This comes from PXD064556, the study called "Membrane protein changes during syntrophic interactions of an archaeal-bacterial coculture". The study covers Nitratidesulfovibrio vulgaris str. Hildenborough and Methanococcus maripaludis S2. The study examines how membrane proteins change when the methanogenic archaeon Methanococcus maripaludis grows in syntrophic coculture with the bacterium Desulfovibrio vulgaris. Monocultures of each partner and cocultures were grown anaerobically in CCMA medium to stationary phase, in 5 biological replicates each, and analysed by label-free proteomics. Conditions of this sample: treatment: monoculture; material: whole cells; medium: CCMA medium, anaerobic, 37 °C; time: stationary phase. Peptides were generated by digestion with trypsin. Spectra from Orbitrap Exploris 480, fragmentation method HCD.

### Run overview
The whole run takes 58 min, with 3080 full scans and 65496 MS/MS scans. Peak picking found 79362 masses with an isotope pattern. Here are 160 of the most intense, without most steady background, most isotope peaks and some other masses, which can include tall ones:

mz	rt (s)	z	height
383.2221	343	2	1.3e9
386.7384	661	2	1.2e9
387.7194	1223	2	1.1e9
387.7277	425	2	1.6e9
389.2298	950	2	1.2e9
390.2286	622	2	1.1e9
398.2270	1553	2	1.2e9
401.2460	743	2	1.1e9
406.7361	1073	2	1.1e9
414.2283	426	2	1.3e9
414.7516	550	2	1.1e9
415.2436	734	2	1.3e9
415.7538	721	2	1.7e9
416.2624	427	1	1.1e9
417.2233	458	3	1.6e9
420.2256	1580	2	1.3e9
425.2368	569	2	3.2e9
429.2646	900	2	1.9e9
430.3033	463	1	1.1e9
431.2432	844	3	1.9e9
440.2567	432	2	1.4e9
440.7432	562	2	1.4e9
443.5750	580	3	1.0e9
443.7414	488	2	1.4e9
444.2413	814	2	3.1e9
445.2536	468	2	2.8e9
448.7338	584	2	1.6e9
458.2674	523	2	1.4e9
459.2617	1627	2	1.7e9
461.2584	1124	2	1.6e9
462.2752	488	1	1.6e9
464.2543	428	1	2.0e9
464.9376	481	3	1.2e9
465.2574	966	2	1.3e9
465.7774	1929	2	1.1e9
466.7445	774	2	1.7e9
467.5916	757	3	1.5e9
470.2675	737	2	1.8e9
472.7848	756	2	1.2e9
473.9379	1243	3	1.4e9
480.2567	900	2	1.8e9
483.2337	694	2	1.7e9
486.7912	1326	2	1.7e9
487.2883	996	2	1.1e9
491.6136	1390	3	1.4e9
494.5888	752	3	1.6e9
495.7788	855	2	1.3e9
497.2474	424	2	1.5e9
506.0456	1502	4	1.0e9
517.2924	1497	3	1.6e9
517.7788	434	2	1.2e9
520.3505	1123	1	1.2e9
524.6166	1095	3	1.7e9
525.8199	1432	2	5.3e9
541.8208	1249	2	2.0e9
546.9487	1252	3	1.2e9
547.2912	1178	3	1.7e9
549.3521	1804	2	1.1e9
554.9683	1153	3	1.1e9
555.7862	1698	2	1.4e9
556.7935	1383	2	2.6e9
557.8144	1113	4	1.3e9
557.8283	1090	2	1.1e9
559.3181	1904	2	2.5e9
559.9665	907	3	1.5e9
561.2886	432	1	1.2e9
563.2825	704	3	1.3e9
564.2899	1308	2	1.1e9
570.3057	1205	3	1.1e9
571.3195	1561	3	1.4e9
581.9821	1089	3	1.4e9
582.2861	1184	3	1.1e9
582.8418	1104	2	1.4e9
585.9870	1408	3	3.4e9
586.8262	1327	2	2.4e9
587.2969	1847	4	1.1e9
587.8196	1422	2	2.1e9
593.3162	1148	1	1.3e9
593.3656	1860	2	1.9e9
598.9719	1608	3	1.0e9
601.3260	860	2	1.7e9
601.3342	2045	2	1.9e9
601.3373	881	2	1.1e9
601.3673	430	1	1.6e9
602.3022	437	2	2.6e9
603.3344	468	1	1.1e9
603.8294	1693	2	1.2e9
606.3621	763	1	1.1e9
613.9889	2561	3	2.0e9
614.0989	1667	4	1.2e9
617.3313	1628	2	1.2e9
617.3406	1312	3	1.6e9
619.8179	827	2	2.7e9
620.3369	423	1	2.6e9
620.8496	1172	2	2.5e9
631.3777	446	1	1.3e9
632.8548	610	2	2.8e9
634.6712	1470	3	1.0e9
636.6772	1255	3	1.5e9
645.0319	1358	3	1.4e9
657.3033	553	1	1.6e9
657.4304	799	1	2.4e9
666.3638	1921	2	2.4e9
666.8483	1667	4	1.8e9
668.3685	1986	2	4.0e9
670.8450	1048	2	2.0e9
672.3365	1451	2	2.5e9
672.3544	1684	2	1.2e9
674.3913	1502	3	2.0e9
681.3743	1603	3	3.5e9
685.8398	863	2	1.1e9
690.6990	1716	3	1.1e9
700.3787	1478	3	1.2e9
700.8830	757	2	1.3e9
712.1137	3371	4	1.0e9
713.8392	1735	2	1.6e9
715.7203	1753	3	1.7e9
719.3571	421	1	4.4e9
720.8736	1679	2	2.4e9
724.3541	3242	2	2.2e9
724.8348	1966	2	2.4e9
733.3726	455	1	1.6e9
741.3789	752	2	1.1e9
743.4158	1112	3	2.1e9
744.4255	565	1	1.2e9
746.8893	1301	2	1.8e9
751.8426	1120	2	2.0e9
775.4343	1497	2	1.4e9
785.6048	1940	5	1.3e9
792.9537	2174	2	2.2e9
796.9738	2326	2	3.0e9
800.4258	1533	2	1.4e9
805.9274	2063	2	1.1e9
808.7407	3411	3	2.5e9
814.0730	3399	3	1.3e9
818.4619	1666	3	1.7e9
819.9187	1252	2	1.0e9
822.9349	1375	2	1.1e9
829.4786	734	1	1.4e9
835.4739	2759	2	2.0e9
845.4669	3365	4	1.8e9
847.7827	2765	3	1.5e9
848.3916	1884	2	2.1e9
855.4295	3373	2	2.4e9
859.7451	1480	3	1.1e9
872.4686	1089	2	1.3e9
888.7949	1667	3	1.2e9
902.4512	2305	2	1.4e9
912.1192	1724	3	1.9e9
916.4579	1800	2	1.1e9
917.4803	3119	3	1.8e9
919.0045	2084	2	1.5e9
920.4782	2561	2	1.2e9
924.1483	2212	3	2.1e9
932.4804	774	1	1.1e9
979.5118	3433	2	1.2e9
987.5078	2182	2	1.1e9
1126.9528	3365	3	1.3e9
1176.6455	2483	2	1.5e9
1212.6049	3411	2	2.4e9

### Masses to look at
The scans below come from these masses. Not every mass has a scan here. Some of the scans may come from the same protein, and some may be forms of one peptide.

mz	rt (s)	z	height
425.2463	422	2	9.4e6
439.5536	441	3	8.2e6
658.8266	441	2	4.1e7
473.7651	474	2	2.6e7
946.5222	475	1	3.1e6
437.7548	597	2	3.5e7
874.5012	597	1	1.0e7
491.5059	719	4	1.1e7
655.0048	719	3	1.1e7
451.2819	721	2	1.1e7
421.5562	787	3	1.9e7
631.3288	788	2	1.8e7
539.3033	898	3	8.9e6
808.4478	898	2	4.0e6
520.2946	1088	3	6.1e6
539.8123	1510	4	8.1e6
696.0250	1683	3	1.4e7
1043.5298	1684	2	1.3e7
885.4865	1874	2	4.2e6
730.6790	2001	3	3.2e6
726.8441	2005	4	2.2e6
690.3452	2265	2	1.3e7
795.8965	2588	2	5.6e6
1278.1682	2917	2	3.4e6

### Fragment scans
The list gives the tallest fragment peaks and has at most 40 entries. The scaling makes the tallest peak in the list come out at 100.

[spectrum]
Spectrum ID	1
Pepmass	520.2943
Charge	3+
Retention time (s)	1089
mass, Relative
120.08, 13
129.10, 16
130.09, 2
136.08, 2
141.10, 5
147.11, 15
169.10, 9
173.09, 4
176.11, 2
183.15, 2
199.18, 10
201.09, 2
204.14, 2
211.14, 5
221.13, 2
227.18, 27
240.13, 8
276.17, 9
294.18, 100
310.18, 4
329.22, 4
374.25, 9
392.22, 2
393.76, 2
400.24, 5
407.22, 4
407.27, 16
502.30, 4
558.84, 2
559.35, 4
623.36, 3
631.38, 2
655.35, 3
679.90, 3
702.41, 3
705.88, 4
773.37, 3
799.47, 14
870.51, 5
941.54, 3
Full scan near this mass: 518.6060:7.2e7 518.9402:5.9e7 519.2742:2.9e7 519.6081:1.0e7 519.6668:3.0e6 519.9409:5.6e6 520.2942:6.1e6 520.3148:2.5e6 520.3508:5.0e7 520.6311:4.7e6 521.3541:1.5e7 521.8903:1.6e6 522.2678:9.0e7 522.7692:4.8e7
Explained peaks: y1 (147.11), y2 (204.14), y5 (559.35), y7^2+ (393.76), y10^2+ (558.84), y11^2+ (623.36), y12^2+ (679.90), b2 (201.09), b7 (773.37), y1-H2O (129.10), y1-NH3 (130.09), a2 (173.09)
Plausible peptides:
1. AEIEKSDVKLLEGK (confidence 90%)
From: Probable translation initiation factor IF-2 (infB, Q6M0I6)

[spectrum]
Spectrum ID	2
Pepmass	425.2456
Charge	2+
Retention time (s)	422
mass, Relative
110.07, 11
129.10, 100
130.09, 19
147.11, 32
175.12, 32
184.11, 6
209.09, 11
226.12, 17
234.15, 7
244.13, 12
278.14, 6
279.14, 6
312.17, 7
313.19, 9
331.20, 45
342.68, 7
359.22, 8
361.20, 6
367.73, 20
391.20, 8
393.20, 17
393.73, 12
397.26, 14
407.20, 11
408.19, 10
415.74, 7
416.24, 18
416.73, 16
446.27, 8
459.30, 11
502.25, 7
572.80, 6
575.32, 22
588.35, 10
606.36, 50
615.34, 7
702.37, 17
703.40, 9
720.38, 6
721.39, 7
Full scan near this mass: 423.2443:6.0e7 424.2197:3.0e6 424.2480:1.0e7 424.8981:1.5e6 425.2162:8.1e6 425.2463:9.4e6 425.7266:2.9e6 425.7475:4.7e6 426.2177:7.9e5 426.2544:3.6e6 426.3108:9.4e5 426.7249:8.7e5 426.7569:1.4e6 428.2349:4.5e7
Explained peaks: y1 (147.11), y2 (234.15), y3 (331.20), y4 (459.30), y5 (606.36), y6^2+ (367.73), b2 (244.13), b3 (391.20), y1-H2O (129.10), y1-NH3 (130.09), y3-H2O (313.19), y5-H2O (588.35), y6-NH3^2+ (359.22), b2-H2O (226.12), p-H2O^2+ (416.24), p-NH3^2+ (416.73)
Plausible peptides:
1. DKFKPSK (confidence 98%)
From: Probable translation initiation factor IF-2 (infB, Q6M0I6)

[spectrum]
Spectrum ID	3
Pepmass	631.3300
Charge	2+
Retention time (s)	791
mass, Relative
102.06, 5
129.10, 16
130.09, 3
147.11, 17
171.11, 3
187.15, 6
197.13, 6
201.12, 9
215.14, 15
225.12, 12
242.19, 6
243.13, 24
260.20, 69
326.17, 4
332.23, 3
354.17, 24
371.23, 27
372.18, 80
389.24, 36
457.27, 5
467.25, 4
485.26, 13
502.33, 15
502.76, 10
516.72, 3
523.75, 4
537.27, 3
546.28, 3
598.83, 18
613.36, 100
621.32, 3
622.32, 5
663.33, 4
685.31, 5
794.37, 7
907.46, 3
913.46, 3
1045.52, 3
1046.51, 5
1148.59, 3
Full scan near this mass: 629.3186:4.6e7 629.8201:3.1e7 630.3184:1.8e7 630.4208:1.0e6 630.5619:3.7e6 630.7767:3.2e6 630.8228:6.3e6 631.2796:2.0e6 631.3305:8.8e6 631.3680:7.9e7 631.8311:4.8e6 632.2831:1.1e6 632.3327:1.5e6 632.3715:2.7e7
Explained peaks: y1 (147.11), y3 (332.23), y6 (663.33), y7 (794.37), y8 (907.46), y9^2+ (502.76), y10^2+ (546.28), b2 (171.11), y1-H2O (129.10), y1-NH3 (130.09), y10-H2O^2+ (537.27), p-H2O^2+ (622.32), immonium E (102.06)
Plausible peptides:
1. IGSPIMSEDGKK (confidence 45%)
2. IGSPLMSEDGKK (confidence 45%)
Leucine and isoleucine cannot be told apart here.
From: Probable translation initiation factor IF-2 (infB, Q6M0I6)

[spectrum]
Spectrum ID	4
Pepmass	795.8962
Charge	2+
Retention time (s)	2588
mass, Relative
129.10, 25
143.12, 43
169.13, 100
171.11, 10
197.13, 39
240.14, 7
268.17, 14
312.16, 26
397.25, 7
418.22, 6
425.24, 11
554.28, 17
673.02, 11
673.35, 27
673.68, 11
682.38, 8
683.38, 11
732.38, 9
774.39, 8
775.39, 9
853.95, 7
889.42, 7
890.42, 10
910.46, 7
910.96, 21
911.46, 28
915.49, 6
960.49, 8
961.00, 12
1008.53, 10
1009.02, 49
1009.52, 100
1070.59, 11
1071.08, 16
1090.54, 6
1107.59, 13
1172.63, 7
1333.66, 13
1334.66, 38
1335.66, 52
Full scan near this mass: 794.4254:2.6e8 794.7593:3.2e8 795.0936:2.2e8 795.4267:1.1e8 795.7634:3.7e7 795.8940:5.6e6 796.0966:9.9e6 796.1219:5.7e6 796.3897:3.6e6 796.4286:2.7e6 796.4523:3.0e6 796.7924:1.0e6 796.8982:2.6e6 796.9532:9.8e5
Explained peaks: y8 (915.49), y11 (1172.63)
Plausible peptides:
1. ADTMGSLEALANELR (confidence 60%)
2. anything else (confidence 40%)
From: Probable translation initiation factor IF-2 (infB, Q6M0I6), if the peptide is right
Likely interfering peptide: GIPVPVDLEKPFSIDENLWGR, charge 3, m/z 794.42; its peaks: b2 (171.11), b3 (268.17), y3 (418.22), y6 (774.39), y7 (889.42), y11 (1333.66)

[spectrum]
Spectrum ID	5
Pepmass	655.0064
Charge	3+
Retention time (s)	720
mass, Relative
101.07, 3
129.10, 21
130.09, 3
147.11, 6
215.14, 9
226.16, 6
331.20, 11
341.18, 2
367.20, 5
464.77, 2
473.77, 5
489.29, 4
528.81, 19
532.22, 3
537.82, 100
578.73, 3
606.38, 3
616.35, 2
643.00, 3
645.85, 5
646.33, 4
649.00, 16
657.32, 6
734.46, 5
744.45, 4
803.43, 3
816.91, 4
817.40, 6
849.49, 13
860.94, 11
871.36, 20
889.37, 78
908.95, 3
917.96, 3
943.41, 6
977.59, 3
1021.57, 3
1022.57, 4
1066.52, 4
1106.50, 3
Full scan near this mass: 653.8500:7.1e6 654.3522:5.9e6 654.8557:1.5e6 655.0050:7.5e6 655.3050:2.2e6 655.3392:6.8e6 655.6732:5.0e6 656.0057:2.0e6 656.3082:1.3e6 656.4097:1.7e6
Explained peaks: y1 (147.11), y3 (331.20), y6 (734.46), y7 (849.49), y8 (977.59), y8^2+ (489.29), y9^2+ (537.82), y13^2+ (803.43), y14^2+ (860.94), b7 (889.37), b13^2+ (816.91), b15^2+ (908.95), y1-H2O (129.10), y1-NH3 (130.09), y9-H2O^2+ (528.81), b7-H2O (871.36), a2 (215.14), p-H2O^3+ (649.00), int. PK (226.16), int. DPK (341.18), int. DEMR (532.22)
Plausible peptides:
1. ELDEMRDPKDKFKPSK (confidence 98%)
From: Probable translation initiation factor IF-2 (infB, Q6M0I6)

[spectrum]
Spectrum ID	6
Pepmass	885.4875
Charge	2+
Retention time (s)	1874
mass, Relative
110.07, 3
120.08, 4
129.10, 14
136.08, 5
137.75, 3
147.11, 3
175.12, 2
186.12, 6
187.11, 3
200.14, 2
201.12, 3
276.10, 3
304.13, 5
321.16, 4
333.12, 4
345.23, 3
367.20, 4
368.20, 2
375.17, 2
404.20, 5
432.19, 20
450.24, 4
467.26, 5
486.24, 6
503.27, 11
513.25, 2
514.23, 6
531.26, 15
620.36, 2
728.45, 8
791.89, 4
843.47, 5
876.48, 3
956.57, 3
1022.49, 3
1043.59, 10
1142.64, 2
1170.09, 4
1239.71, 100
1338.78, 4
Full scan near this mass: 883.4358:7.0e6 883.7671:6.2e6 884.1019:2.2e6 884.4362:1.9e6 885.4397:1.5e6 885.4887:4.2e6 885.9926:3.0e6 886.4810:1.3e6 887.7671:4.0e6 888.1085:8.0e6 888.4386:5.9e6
Explained peaks: y1 (175.12), y3 (345.23), y7 (728.45), y8 (843.47), y9 (956.57), y10 (1043.59), y12 (1239.71), y12^2+ (620.36), y13 (1338.78), b3 (304.13), b4 (432.19), b5 (531.26), b4-CH4SO (368.20), b5-CH4SO (467.26), b5-H2O (513.25), b5-NH3 (514.23), a2 (129.10), a4 (404.20), a5 (503.27), p-H2O^2+ (876.48), int. VS (187.11), int. SI (201.12), int. M(+15.99)Q (276.10), int. GM(+15.99)Q (333.12), int. M(+15.99)QV (375.17)
Plausible peptides:
1. VGM(+15.99)QVPVSIDGNIVLGR (confidence 99%)
From: Probable translation initiation factor IF-2 (infB, Q6M0I6)

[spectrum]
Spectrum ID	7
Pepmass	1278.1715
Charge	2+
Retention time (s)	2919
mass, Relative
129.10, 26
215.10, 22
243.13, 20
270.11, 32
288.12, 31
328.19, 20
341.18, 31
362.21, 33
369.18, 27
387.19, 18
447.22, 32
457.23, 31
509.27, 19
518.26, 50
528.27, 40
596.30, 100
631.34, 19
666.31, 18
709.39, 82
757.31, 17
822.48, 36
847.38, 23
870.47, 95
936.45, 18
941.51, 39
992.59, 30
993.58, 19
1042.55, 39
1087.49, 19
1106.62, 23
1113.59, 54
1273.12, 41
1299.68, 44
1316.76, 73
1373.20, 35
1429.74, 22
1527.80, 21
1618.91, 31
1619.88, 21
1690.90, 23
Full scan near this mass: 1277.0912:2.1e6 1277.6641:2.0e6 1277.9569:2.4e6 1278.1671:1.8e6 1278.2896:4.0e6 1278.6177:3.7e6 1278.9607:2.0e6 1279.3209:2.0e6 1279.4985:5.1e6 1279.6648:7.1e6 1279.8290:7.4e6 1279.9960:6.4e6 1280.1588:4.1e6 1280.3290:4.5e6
Explained peaks: y3 (362.21), y4 (509.27), y5 (596.30), y6 (709.39), y7 (822.48), y9 (992.59), y10 (1106.62), y12 (1316.76), y15 (1619.88), y16 (1690.90), b2 (215.10), b3 (328.19), b4 (457.23), b5 (528.27), b9 (936.45), y1-H2O (129.10), b8-H2O (847.38), int. IE (243.13), int. EAS-H2O (270.11), int. EAS (288.12)
Plausible peptides:
1. DVIEASSYASTN(+0.98)PLNGLIISFNTK (confidence 45%)
2. DVIEASSYASTNPLNGLIISFNTK with an M+1 precursor (confidence 40%)
The extra dalton could be deamidation or an isotope peak.
From: Probable translation initiation factor IF-2 (infB, Q6M0I6)

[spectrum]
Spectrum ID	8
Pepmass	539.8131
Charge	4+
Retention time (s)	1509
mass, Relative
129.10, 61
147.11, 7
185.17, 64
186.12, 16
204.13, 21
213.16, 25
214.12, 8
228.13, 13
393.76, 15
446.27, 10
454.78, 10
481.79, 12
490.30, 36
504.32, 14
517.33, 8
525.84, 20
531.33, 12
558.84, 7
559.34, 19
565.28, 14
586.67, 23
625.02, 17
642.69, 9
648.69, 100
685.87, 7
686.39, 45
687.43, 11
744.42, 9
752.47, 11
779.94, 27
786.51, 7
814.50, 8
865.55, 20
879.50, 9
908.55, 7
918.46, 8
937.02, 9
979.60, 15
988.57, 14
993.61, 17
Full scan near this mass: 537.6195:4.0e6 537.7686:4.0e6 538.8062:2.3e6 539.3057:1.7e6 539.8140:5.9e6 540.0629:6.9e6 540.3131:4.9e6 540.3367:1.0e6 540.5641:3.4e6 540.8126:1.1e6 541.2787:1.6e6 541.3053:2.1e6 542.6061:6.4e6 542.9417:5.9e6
Relative to scan 1, the neutral mass is about 597.36 Da heavier. The peaks in common include scan 1's y1, y2, y5, y7^2+ and y10^2+.
Explained peaks: y1 (147.11), y2 (204.13), y4 (446.27), y5 (559.34), y7 (786.51), y7^2+ (393.76), y9 (988.57), y10^2+ (558.84), y13^2+ (744.42), y14^2+ (779.94), y16^2+ (879.50), y16^3+ (586.67), y17^2+ (937.02), y17^3+ (625.02), y18^3+ (648.69), y19^3+ (686.39), b2 (213.16), b13^2+ (685.87), y1-H2O (129.10), y2-H2O (186.12), a2 (185.17)
Plausible peptides:
1. VLADAKAEIEKSDVKLLEGK (confidence 99%)
From: Probable translation initiation factor IF-2 (infB, Q6M0I6)

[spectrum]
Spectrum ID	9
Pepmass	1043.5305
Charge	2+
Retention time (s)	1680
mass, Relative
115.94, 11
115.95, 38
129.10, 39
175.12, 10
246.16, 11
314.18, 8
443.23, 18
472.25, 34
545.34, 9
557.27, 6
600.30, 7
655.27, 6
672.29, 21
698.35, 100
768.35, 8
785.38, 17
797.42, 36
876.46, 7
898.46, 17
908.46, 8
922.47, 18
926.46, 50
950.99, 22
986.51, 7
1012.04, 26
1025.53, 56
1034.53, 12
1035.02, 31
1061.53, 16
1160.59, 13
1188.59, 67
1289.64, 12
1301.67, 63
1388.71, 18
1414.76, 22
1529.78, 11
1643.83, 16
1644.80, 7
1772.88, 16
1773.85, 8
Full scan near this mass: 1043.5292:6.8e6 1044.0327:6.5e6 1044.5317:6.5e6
Explained peaks: y1 (175.12), y2 (246.16), y4 (472.25), y6 (698.35), y7 (797.42), y8 (926.46), y9 (1025.53), y10 (1188.59), y11 (1301.67), y12 (1414.76), y13 (1529.78), y14 (1643.83), y15 (1772.88), y16^2+ (950.99), y17^2+ (986.51), b3 (314.18), b4 (443.23), b5 (557.27), b6 (672.29), b7 (785.38), b8 (898.46), b9 (1061.53), b10 (1160.59), b11 (1289.64), b12 (1388.71), b6-NH3 (655.27), b7-NH3 (768.35), p-NH3^2+ (1035.02)
Plausible peptides:
1. NAKENDILYVEVPEPEAR (confidence 99%)
From: Probable translation initiation factor IF-2 (infB, Q6M0I6)

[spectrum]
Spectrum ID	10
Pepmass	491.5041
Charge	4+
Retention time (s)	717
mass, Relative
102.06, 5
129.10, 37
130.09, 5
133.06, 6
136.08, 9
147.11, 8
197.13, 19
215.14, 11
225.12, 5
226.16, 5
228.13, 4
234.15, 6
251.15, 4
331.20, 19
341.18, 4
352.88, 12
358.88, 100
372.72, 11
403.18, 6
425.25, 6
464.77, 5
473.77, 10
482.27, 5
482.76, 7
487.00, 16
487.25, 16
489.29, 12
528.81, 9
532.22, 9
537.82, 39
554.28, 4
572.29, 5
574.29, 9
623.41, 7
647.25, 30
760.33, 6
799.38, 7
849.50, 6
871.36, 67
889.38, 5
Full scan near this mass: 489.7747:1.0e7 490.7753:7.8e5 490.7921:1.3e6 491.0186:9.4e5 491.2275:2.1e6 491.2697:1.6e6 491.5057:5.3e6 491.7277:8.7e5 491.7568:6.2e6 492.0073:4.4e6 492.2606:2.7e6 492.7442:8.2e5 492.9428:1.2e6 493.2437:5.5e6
The same neutral mass as scan 5, at another charge and at about the same time. The peaks in common include that scan's b7, y1, y3, y8^2+ and y9^2+.
Explained peaks: y1 (147.11), y2 (234.15), y3 (331.20), y7^2+ (425.25), y8^2+ (489.29), y9^2+ (537.82), y9^3+ (358.88), y14^3+ (574.29), b7 (889.38), y1-H2O (129.10), y1-NH3 (130.09), y9-H2O^2+ (528.81), b2-H2O (225.12), b7-H2O (871.36), a1 (102.06), a2 (215.14), p-H2O^4+ (487.00), p-NH3^4+ (487.25), int. PK (226.16), int. DPK (341.18), int. MRD (403.18), int. DEMR (532.22)
Plausible peptides:
1. ELDEMRDPKDKFKPSK (confidence 90%)
From: Probable translation initiation factor IF-2 (infB, Q6M0I6)

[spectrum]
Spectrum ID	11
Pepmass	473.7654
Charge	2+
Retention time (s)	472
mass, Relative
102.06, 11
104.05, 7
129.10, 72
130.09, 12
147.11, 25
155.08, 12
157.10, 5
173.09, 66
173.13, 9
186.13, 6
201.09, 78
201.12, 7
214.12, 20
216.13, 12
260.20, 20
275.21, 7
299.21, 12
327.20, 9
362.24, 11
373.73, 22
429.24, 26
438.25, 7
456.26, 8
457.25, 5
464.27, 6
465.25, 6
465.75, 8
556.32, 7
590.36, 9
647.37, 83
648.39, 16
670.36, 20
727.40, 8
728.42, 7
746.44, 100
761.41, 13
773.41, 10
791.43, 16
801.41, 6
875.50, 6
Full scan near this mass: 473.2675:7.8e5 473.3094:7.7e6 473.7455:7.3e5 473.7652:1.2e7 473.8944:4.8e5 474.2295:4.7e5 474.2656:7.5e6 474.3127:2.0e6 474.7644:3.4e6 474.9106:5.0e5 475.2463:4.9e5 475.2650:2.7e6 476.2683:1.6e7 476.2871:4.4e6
Explained peaks: y1 (147.11), y2 (275.21), y3 (362.24), y5 (590.36), y6 (647.37), y7 (746.44), y7^2+ (373.73), y8^2+ (438.25), b2 (201.09), y1-H2O (129.10), y1-NH3 (130.09), y8-H2O^2+ (429.24), a2 (173.09), p-NH3^2+ (465.25), int. VG (157.10), int. SK (216.13), immonium E (102.06)
Plausible peptides:
1. AEVGDISKK (confidence 99%)
From: Probable translation initiation factor IF-2 (infB, Q6M0I6)

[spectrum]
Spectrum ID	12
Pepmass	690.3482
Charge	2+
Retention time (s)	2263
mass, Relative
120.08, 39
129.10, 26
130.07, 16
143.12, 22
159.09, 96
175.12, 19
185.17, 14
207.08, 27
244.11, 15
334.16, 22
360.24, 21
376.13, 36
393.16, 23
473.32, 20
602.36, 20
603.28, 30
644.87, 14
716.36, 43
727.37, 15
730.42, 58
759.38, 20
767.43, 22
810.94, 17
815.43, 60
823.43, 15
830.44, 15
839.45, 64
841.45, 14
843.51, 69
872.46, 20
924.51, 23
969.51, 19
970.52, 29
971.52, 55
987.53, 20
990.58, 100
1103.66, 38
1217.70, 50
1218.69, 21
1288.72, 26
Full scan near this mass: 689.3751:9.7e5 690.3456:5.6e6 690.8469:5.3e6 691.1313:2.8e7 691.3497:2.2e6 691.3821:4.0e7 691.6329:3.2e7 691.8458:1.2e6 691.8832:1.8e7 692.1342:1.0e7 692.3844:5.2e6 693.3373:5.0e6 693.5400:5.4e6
Explained peaks: y2 (207.08), y3 (393.16), b6 (727.37), b8 (987.53), b7-NH3 (823.43), b8-H2O (969.51), b8-NH3 (970.52), immonium F (120.08), immonium W (159.09)
Plausible peptides:
1. QKIENNIFWGM (confidence 70%)
2. anything else (confidence 30%)
From: Probable translation initiation factor IF-2 (infB, Q6M0I6), if the peptide is right
Likely interfering peptide: LVKDEMVVGLGSGSTANLFIQELGKR, charge 4, m/z 691.13; its peaks: y1 (175.12), y3 (360.24), y5 (602.36), b6 (716.36), y6 (730.42), b7 (815.43), y7 (843.51), b9 (971.52), y8 (990.58), y9 (1103.66), y10 (1217.70)

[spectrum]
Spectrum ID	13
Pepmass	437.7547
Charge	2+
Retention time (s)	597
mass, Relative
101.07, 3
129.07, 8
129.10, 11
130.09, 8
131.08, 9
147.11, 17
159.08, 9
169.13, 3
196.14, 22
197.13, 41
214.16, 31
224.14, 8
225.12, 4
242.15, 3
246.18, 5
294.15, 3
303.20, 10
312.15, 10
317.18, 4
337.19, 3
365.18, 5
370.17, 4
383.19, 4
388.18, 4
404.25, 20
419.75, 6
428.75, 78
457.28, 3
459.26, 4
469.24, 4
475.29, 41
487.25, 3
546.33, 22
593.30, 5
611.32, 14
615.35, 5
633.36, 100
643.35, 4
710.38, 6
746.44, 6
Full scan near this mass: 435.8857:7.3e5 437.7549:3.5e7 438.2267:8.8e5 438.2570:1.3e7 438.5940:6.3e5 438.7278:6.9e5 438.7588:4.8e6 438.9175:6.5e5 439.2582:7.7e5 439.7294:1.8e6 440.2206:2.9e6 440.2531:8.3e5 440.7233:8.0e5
Explained peaks: y1 (147.11), y2 (246.18), y3 (303.20), y4 (404.25), y5 (475.29), y6 (546.33), y7 (633.36), y7^2+ (317.18), y8 (746.44), b2 (242.15), y1-H2O (129.10), y1-NH3 (130.09), y5-H2O (457.28), y7-H2O (615.35), b2-H2O (224.14), b2-NH3 (225.12), b3-NH3 (312.15), b4-NH3 (383.19), b7-H2O (611.32), b8-H2O (710.38), a1 (101.07), a2 (214.16), p-H2O^2+ (428.75), int. SA-CO (131.08), int. SA (159.08)
Plausible peptides:
1. QISAATGVK (confidence 99%)
From: Probable translation initiation factor IF-2 (infB, Q6M0I6)

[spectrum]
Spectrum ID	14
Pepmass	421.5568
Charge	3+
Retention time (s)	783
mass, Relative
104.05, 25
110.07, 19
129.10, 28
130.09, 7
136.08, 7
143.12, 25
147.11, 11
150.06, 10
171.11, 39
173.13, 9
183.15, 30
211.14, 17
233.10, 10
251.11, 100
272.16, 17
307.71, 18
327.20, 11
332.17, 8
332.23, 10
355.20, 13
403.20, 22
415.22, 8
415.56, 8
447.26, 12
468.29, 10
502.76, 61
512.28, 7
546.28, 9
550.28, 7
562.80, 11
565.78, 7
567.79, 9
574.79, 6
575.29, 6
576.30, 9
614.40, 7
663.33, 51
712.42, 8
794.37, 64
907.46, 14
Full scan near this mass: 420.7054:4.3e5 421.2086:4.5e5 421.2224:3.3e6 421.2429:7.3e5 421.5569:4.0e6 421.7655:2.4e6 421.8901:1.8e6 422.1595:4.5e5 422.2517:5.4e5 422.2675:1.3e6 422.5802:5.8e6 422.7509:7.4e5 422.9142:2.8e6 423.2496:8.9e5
Explained peaks: y1 (147.11), y3 (332.23), y4 (447.26), y5 (576.30), y6 (663.33), y6^2+ (332.17), y7 (794.37), y8 (907.46), y9^2+ (502.76), y10^2+ (546.28), y11^2+ (574.79), b2 (171.11), b4 (355.20), b5 (468.29), y1-H2O (129.10), y1-NH3 (130.09), y11-H2O^2+ (565.78), a2 (143.12), a4 (327.20), p-H2O^3+ (415.22), int. PI-CO (183.15), int. PI (211.14), immonium M (104.05), p-H2O^3+ iso1 (415.56), y11^2+ iso1 (575.29)
Plausible peptides:
1. IGSPIMSEDGKK with an M+1 precursor (confidence 50%)
2. IGSPLMSEDGKK with an M+1 precursor (confidence 50%)
Leucine and isoleucine cannot be told apart here.
From: Probable translation initiation factor IF-2 (infB, Q6M0I6)

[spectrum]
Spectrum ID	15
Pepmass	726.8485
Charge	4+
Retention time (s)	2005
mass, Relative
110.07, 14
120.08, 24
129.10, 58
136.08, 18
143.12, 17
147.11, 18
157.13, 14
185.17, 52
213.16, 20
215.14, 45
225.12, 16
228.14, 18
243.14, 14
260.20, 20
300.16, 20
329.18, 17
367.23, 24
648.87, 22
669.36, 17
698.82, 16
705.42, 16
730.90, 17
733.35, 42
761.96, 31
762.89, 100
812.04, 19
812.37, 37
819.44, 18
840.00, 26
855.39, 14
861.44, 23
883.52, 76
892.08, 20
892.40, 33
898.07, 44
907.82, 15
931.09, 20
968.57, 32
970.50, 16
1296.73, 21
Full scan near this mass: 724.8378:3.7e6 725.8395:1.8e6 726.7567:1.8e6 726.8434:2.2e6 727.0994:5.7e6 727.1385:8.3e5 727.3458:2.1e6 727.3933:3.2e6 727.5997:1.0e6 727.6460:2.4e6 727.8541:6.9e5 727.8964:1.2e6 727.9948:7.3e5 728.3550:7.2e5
Explained peaks: y6 (733.35), y7 (861.44), y13^2+ (812.37), y19^3+ (812.04), y21^3+ (898.07), y22^3+ (931.09), b2 (213.16), a2 (185.17), immonium H (110.07)
Plausible peptides:
1. LVEEHEEWTKEMEELMKSDEINR (confidence 90%)
From: Probable translation initiation factor IF-2 (infB, Q6M0I6)

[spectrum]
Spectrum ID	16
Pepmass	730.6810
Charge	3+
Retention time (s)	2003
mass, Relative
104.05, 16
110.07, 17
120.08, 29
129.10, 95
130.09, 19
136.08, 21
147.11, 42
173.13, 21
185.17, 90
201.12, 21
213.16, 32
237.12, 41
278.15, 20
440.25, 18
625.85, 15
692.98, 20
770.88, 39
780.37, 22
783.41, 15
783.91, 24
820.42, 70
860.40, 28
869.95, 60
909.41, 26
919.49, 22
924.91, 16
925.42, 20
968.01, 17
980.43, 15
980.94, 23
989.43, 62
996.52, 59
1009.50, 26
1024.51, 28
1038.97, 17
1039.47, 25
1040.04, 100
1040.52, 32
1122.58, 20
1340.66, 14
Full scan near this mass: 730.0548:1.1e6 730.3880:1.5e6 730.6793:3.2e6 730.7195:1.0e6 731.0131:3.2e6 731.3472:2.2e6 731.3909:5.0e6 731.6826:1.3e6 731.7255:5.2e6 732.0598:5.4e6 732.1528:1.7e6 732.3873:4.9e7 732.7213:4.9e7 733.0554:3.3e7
Explained peaks: y1 (147.11), y2 (278.15), y6 (780.37), y7 (909.41), y13^2+ (860.40), y14^2+ (924.91), y15^2+ (989.43), y16^2+ (1038.97), y16^3+ (692.98), b2 (213.16), y1-H2O (129.10), y1-NH3 (130.09), y15-H2O^2+ (980.43), a2 (185.17), immonium M (104.05), immonium H (110.07), y14^2+ iso1 (925.42), y15-H2O^2+ iso1 (980.94), y16^2+ iso1 (1039.47)
Plausible peptides:
1. LVEEHEEWTKEMEELMK (confidence 99%)
From: Probable translation initiation factor IF-2 (infB, Q6M0I6)

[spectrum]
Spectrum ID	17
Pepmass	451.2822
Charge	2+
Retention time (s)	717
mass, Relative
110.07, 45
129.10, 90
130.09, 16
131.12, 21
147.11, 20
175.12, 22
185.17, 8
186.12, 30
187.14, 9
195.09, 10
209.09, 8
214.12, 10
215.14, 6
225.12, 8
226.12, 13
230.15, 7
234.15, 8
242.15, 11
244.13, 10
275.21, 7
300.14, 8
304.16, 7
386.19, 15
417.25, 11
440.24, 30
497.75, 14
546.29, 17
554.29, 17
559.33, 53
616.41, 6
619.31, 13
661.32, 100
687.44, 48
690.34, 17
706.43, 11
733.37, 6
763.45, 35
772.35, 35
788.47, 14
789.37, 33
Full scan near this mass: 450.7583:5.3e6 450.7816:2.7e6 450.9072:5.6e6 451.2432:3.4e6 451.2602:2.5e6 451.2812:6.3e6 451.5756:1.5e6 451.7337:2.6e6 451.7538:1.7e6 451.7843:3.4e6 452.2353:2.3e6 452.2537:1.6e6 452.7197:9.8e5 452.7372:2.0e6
Explained peaks: y1 (147.11), y5 (559.33), y7 (788.47), b2 (215.14), y1-H2O (129.10), y1-NH3 (130.09), a2 (187.14)
Plausible peptides:
1. LTKPAMIK (confidence 70%)
2. anything else (confidence 30%)
From: Probable translation initiation factor IF-2 (infB, Q6M0I6), if the peptide is right
Likely interfering peptide: LQDEIER, charge 2, m/z 451.73; its peaks: y1 (175.12), b2 (242.15), y2 (304.16), y3 (417.25), y4 (546.29), y5 (661.32), y6 (789.37)

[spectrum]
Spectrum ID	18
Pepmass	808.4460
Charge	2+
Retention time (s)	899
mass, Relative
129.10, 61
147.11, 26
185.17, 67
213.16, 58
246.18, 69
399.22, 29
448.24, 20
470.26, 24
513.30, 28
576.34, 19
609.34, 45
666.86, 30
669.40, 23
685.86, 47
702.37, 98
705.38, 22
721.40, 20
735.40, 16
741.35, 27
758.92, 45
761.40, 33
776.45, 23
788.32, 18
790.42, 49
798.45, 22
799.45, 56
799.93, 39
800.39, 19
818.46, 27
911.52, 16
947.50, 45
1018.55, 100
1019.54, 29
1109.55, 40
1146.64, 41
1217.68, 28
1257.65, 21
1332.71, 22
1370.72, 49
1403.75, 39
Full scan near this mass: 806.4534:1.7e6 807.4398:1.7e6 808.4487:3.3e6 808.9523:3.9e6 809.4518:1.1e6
Relative to scan 8, the neutral mass is about 540.35 Da lighter. Recurring here: scan 8's b2, b13^2+ and y1. Moved by the same mass, divided by the ion's charge: that scan's y16^2+ to 609.34 (y11^2+ here), y17^2+ to 666.86 (y12^2+ here).
Explained peaks: y1 (147.11), y2 (246.18), y4 (448.24), y5 (576.34), y6 (705.38), y7 (818.46), y8 (947.50), y9 (1018.55), y10 (1146.64), y11 (1217.68), y11^2+ (609.34), y12 (1332.71), y12^2+ (666.86), y13 (1403.75), y13^2+ (702.37), y14^2+ (758.92), b2 (213.16), b4 (399.22), b5 (470.26), b7 (669.40), b8 (798.45), b9 (911.52), b13 (1370.72), b13^2+ (685.86), b14^2+ (735.40), y1-H2O (129.10), a2 (185.17), p-H2O^2+ (799.45)
Plausible peptides:
1. VLADAKAEIEKSDVK (confidence 90%)
From: Probable translation initiation factor IF-2 (infB, Q6M0I6)

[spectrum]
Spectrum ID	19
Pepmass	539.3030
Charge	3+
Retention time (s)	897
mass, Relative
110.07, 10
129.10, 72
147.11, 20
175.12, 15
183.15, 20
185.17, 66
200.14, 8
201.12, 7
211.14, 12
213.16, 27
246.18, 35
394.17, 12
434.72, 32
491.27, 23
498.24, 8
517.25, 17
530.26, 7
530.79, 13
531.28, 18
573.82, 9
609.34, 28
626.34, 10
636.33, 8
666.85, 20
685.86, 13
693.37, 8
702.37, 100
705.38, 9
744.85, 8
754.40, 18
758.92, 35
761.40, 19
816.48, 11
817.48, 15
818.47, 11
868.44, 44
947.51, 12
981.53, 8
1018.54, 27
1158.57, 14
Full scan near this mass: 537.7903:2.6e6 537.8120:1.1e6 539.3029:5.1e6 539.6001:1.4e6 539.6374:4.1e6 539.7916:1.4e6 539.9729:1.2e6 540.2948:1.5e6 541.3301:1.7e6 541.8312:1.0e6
The same neutral mass as scan 18, in a different charge state and at about the same time. Shared peaks include scan 18's y6, y7, y8, y9, y11^2+, y12^2+, y13^2+ and y14^2+.
Explained peaks: y1 (147.11), y2 (246.18), y6 (705.38), y7 (818.47), y8 (947.51), y9 (1018.54), y10^2+ (573.82), y11^2+ (609.34), y12^2+ (666.85), y13^2+ (702.37), y14^2+ (758.92), b2 (213.16), b13^2+ (685.86), y1-H2O (129.10), y13-H2O^2+ (693.37), a2 (185.17), int. AK (200.14)
Plausible peptides:
1. VLADAKAEIEKSDVK (confidence 99%)
From: Probable translation initiation factor IF-2 (infB, Q6M0I6)

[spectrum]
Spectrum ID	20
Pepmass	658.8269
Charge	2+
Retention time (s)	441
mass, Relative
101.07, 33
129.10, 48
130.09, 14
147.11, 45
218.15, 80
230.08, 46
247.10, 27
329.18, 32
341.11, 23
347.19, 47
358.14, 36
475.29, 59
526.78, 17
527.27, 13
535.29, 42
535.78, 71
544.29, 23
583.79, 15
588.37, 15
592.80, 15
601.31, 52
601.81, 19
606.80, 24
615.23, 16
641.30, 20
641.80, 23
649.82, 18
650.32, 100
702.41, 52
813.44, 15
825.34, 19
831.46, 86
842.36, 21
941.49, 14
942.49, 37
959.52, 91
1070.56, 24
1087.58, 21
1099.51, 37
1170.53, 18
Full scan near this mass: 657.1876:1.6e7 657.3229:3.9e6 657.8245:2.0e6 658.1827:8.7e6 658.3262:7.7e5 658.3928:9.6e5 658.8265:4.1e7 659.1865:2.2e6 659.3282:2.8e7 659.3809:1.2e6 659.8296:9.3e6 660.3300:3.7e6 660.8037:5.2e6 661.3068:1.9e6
Explained peaks: y1 (147.11), y2 (218.15), y3 (347.19), y4 (475.29), y5 (588.37), y6 (702.41), y7 (831.46), y8 (959.52), y9 (1087.58), y9^2+ (544.29), y10^2+ (601.31), b2 (230.08), b3 (358.14), b5 (615.23), b7 (842.36), b9 (1099.51), y1-H2O (129.10), y1-NH3 (130.09), y3-H2O (329.18), y7-H2O (813.44), y8-NH3 (942.49), y9-NH3 (1070.56), y9-H2O^2+ (535.29), y9-NH3^2+ (535.78), y10-NH3^2+ (592.80), b3-NH3 (341.11), b7-NH3 (825.34), p-H2O^2+ (649.82), p-NH3^2+ (650.32), immonium Q (101.07)
Plausible peptides:
1. DNQQENIKEAK (confidence 99%)
From: Probable translation initiation factor IF-2 (infB, Q6M0I6)

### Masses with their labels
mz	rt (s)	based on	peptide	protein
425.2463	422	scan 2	DKFKPSK	infB
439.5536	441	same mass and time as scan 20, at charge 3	DNQQENIKEAK	infB
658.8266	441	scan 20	DNQQENIKEAK	infB
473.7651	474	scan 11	AEVGDISKK	infB
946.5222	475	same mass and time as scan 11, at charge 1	AEVGDISKK	infB
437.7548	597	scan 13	QISAATGVK	infB
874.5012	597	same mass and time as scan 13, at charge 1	QISAATGVK	infB
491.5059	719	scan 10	ELDEMRDPKDKFKPSK	infB
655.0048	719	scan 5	ELDEMRDPKDKFKPSK	infB
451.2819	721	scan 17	LTKPAMIK (uncertain)	infB, if the peptide is right
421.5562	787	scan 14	IGSPIMSEDGKK with an M+1 precursor (I or L uncertain)	infB
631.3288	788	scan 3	IGSPIMSEDGKK (I or L uncertain)	infB
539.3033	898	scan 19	VLADAKAEIEKSDVK	infB
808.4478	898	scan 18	VLADAKAEIEKSDVK	infB
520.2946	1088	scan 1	AEIEKSDVKLLEGK	infB
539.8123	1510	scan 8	VLADAKAEIEKSDVKLLEGK	infB
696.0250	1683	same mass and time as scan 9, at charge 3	NAKENDILYVEVPEPEAR	infB
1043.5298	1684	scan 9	NAKENDILYVEVPEPEAR	infB
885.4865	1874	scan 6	VGM(+15.99)QVPVSIDGNIVLGR	infB
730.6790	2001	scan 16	LVEEHEEWTKEMEELMK	infB
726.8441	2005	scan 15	LVEEHEEWTKEMEELMKSDEINR	infB
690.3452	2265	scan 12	QKIENNIFWGM (uncertain)	infB, if the peptide is right
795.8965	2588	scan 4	ADTMGSLEALANELR (uncertain)	infB, if the peptide is right
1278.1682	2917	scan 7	DVIEASSYASTN(+0.98)PLNGLIISFNTK (uncertain)	infB

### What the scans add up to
- Scans 1, 2, 3, 5, 6, 7, 8, 9, 10, 11, 13, 14, 15, 16, 18, 19 and 20: 14 peptides of Probable translation initiation factor IF-2 (infB, Q6M0I6). These scans cover residues 287-311, 384-436, 441-463, 497-508 and 517-562 of its 598 residues. Scans 4, 12 and 17 may belong here too.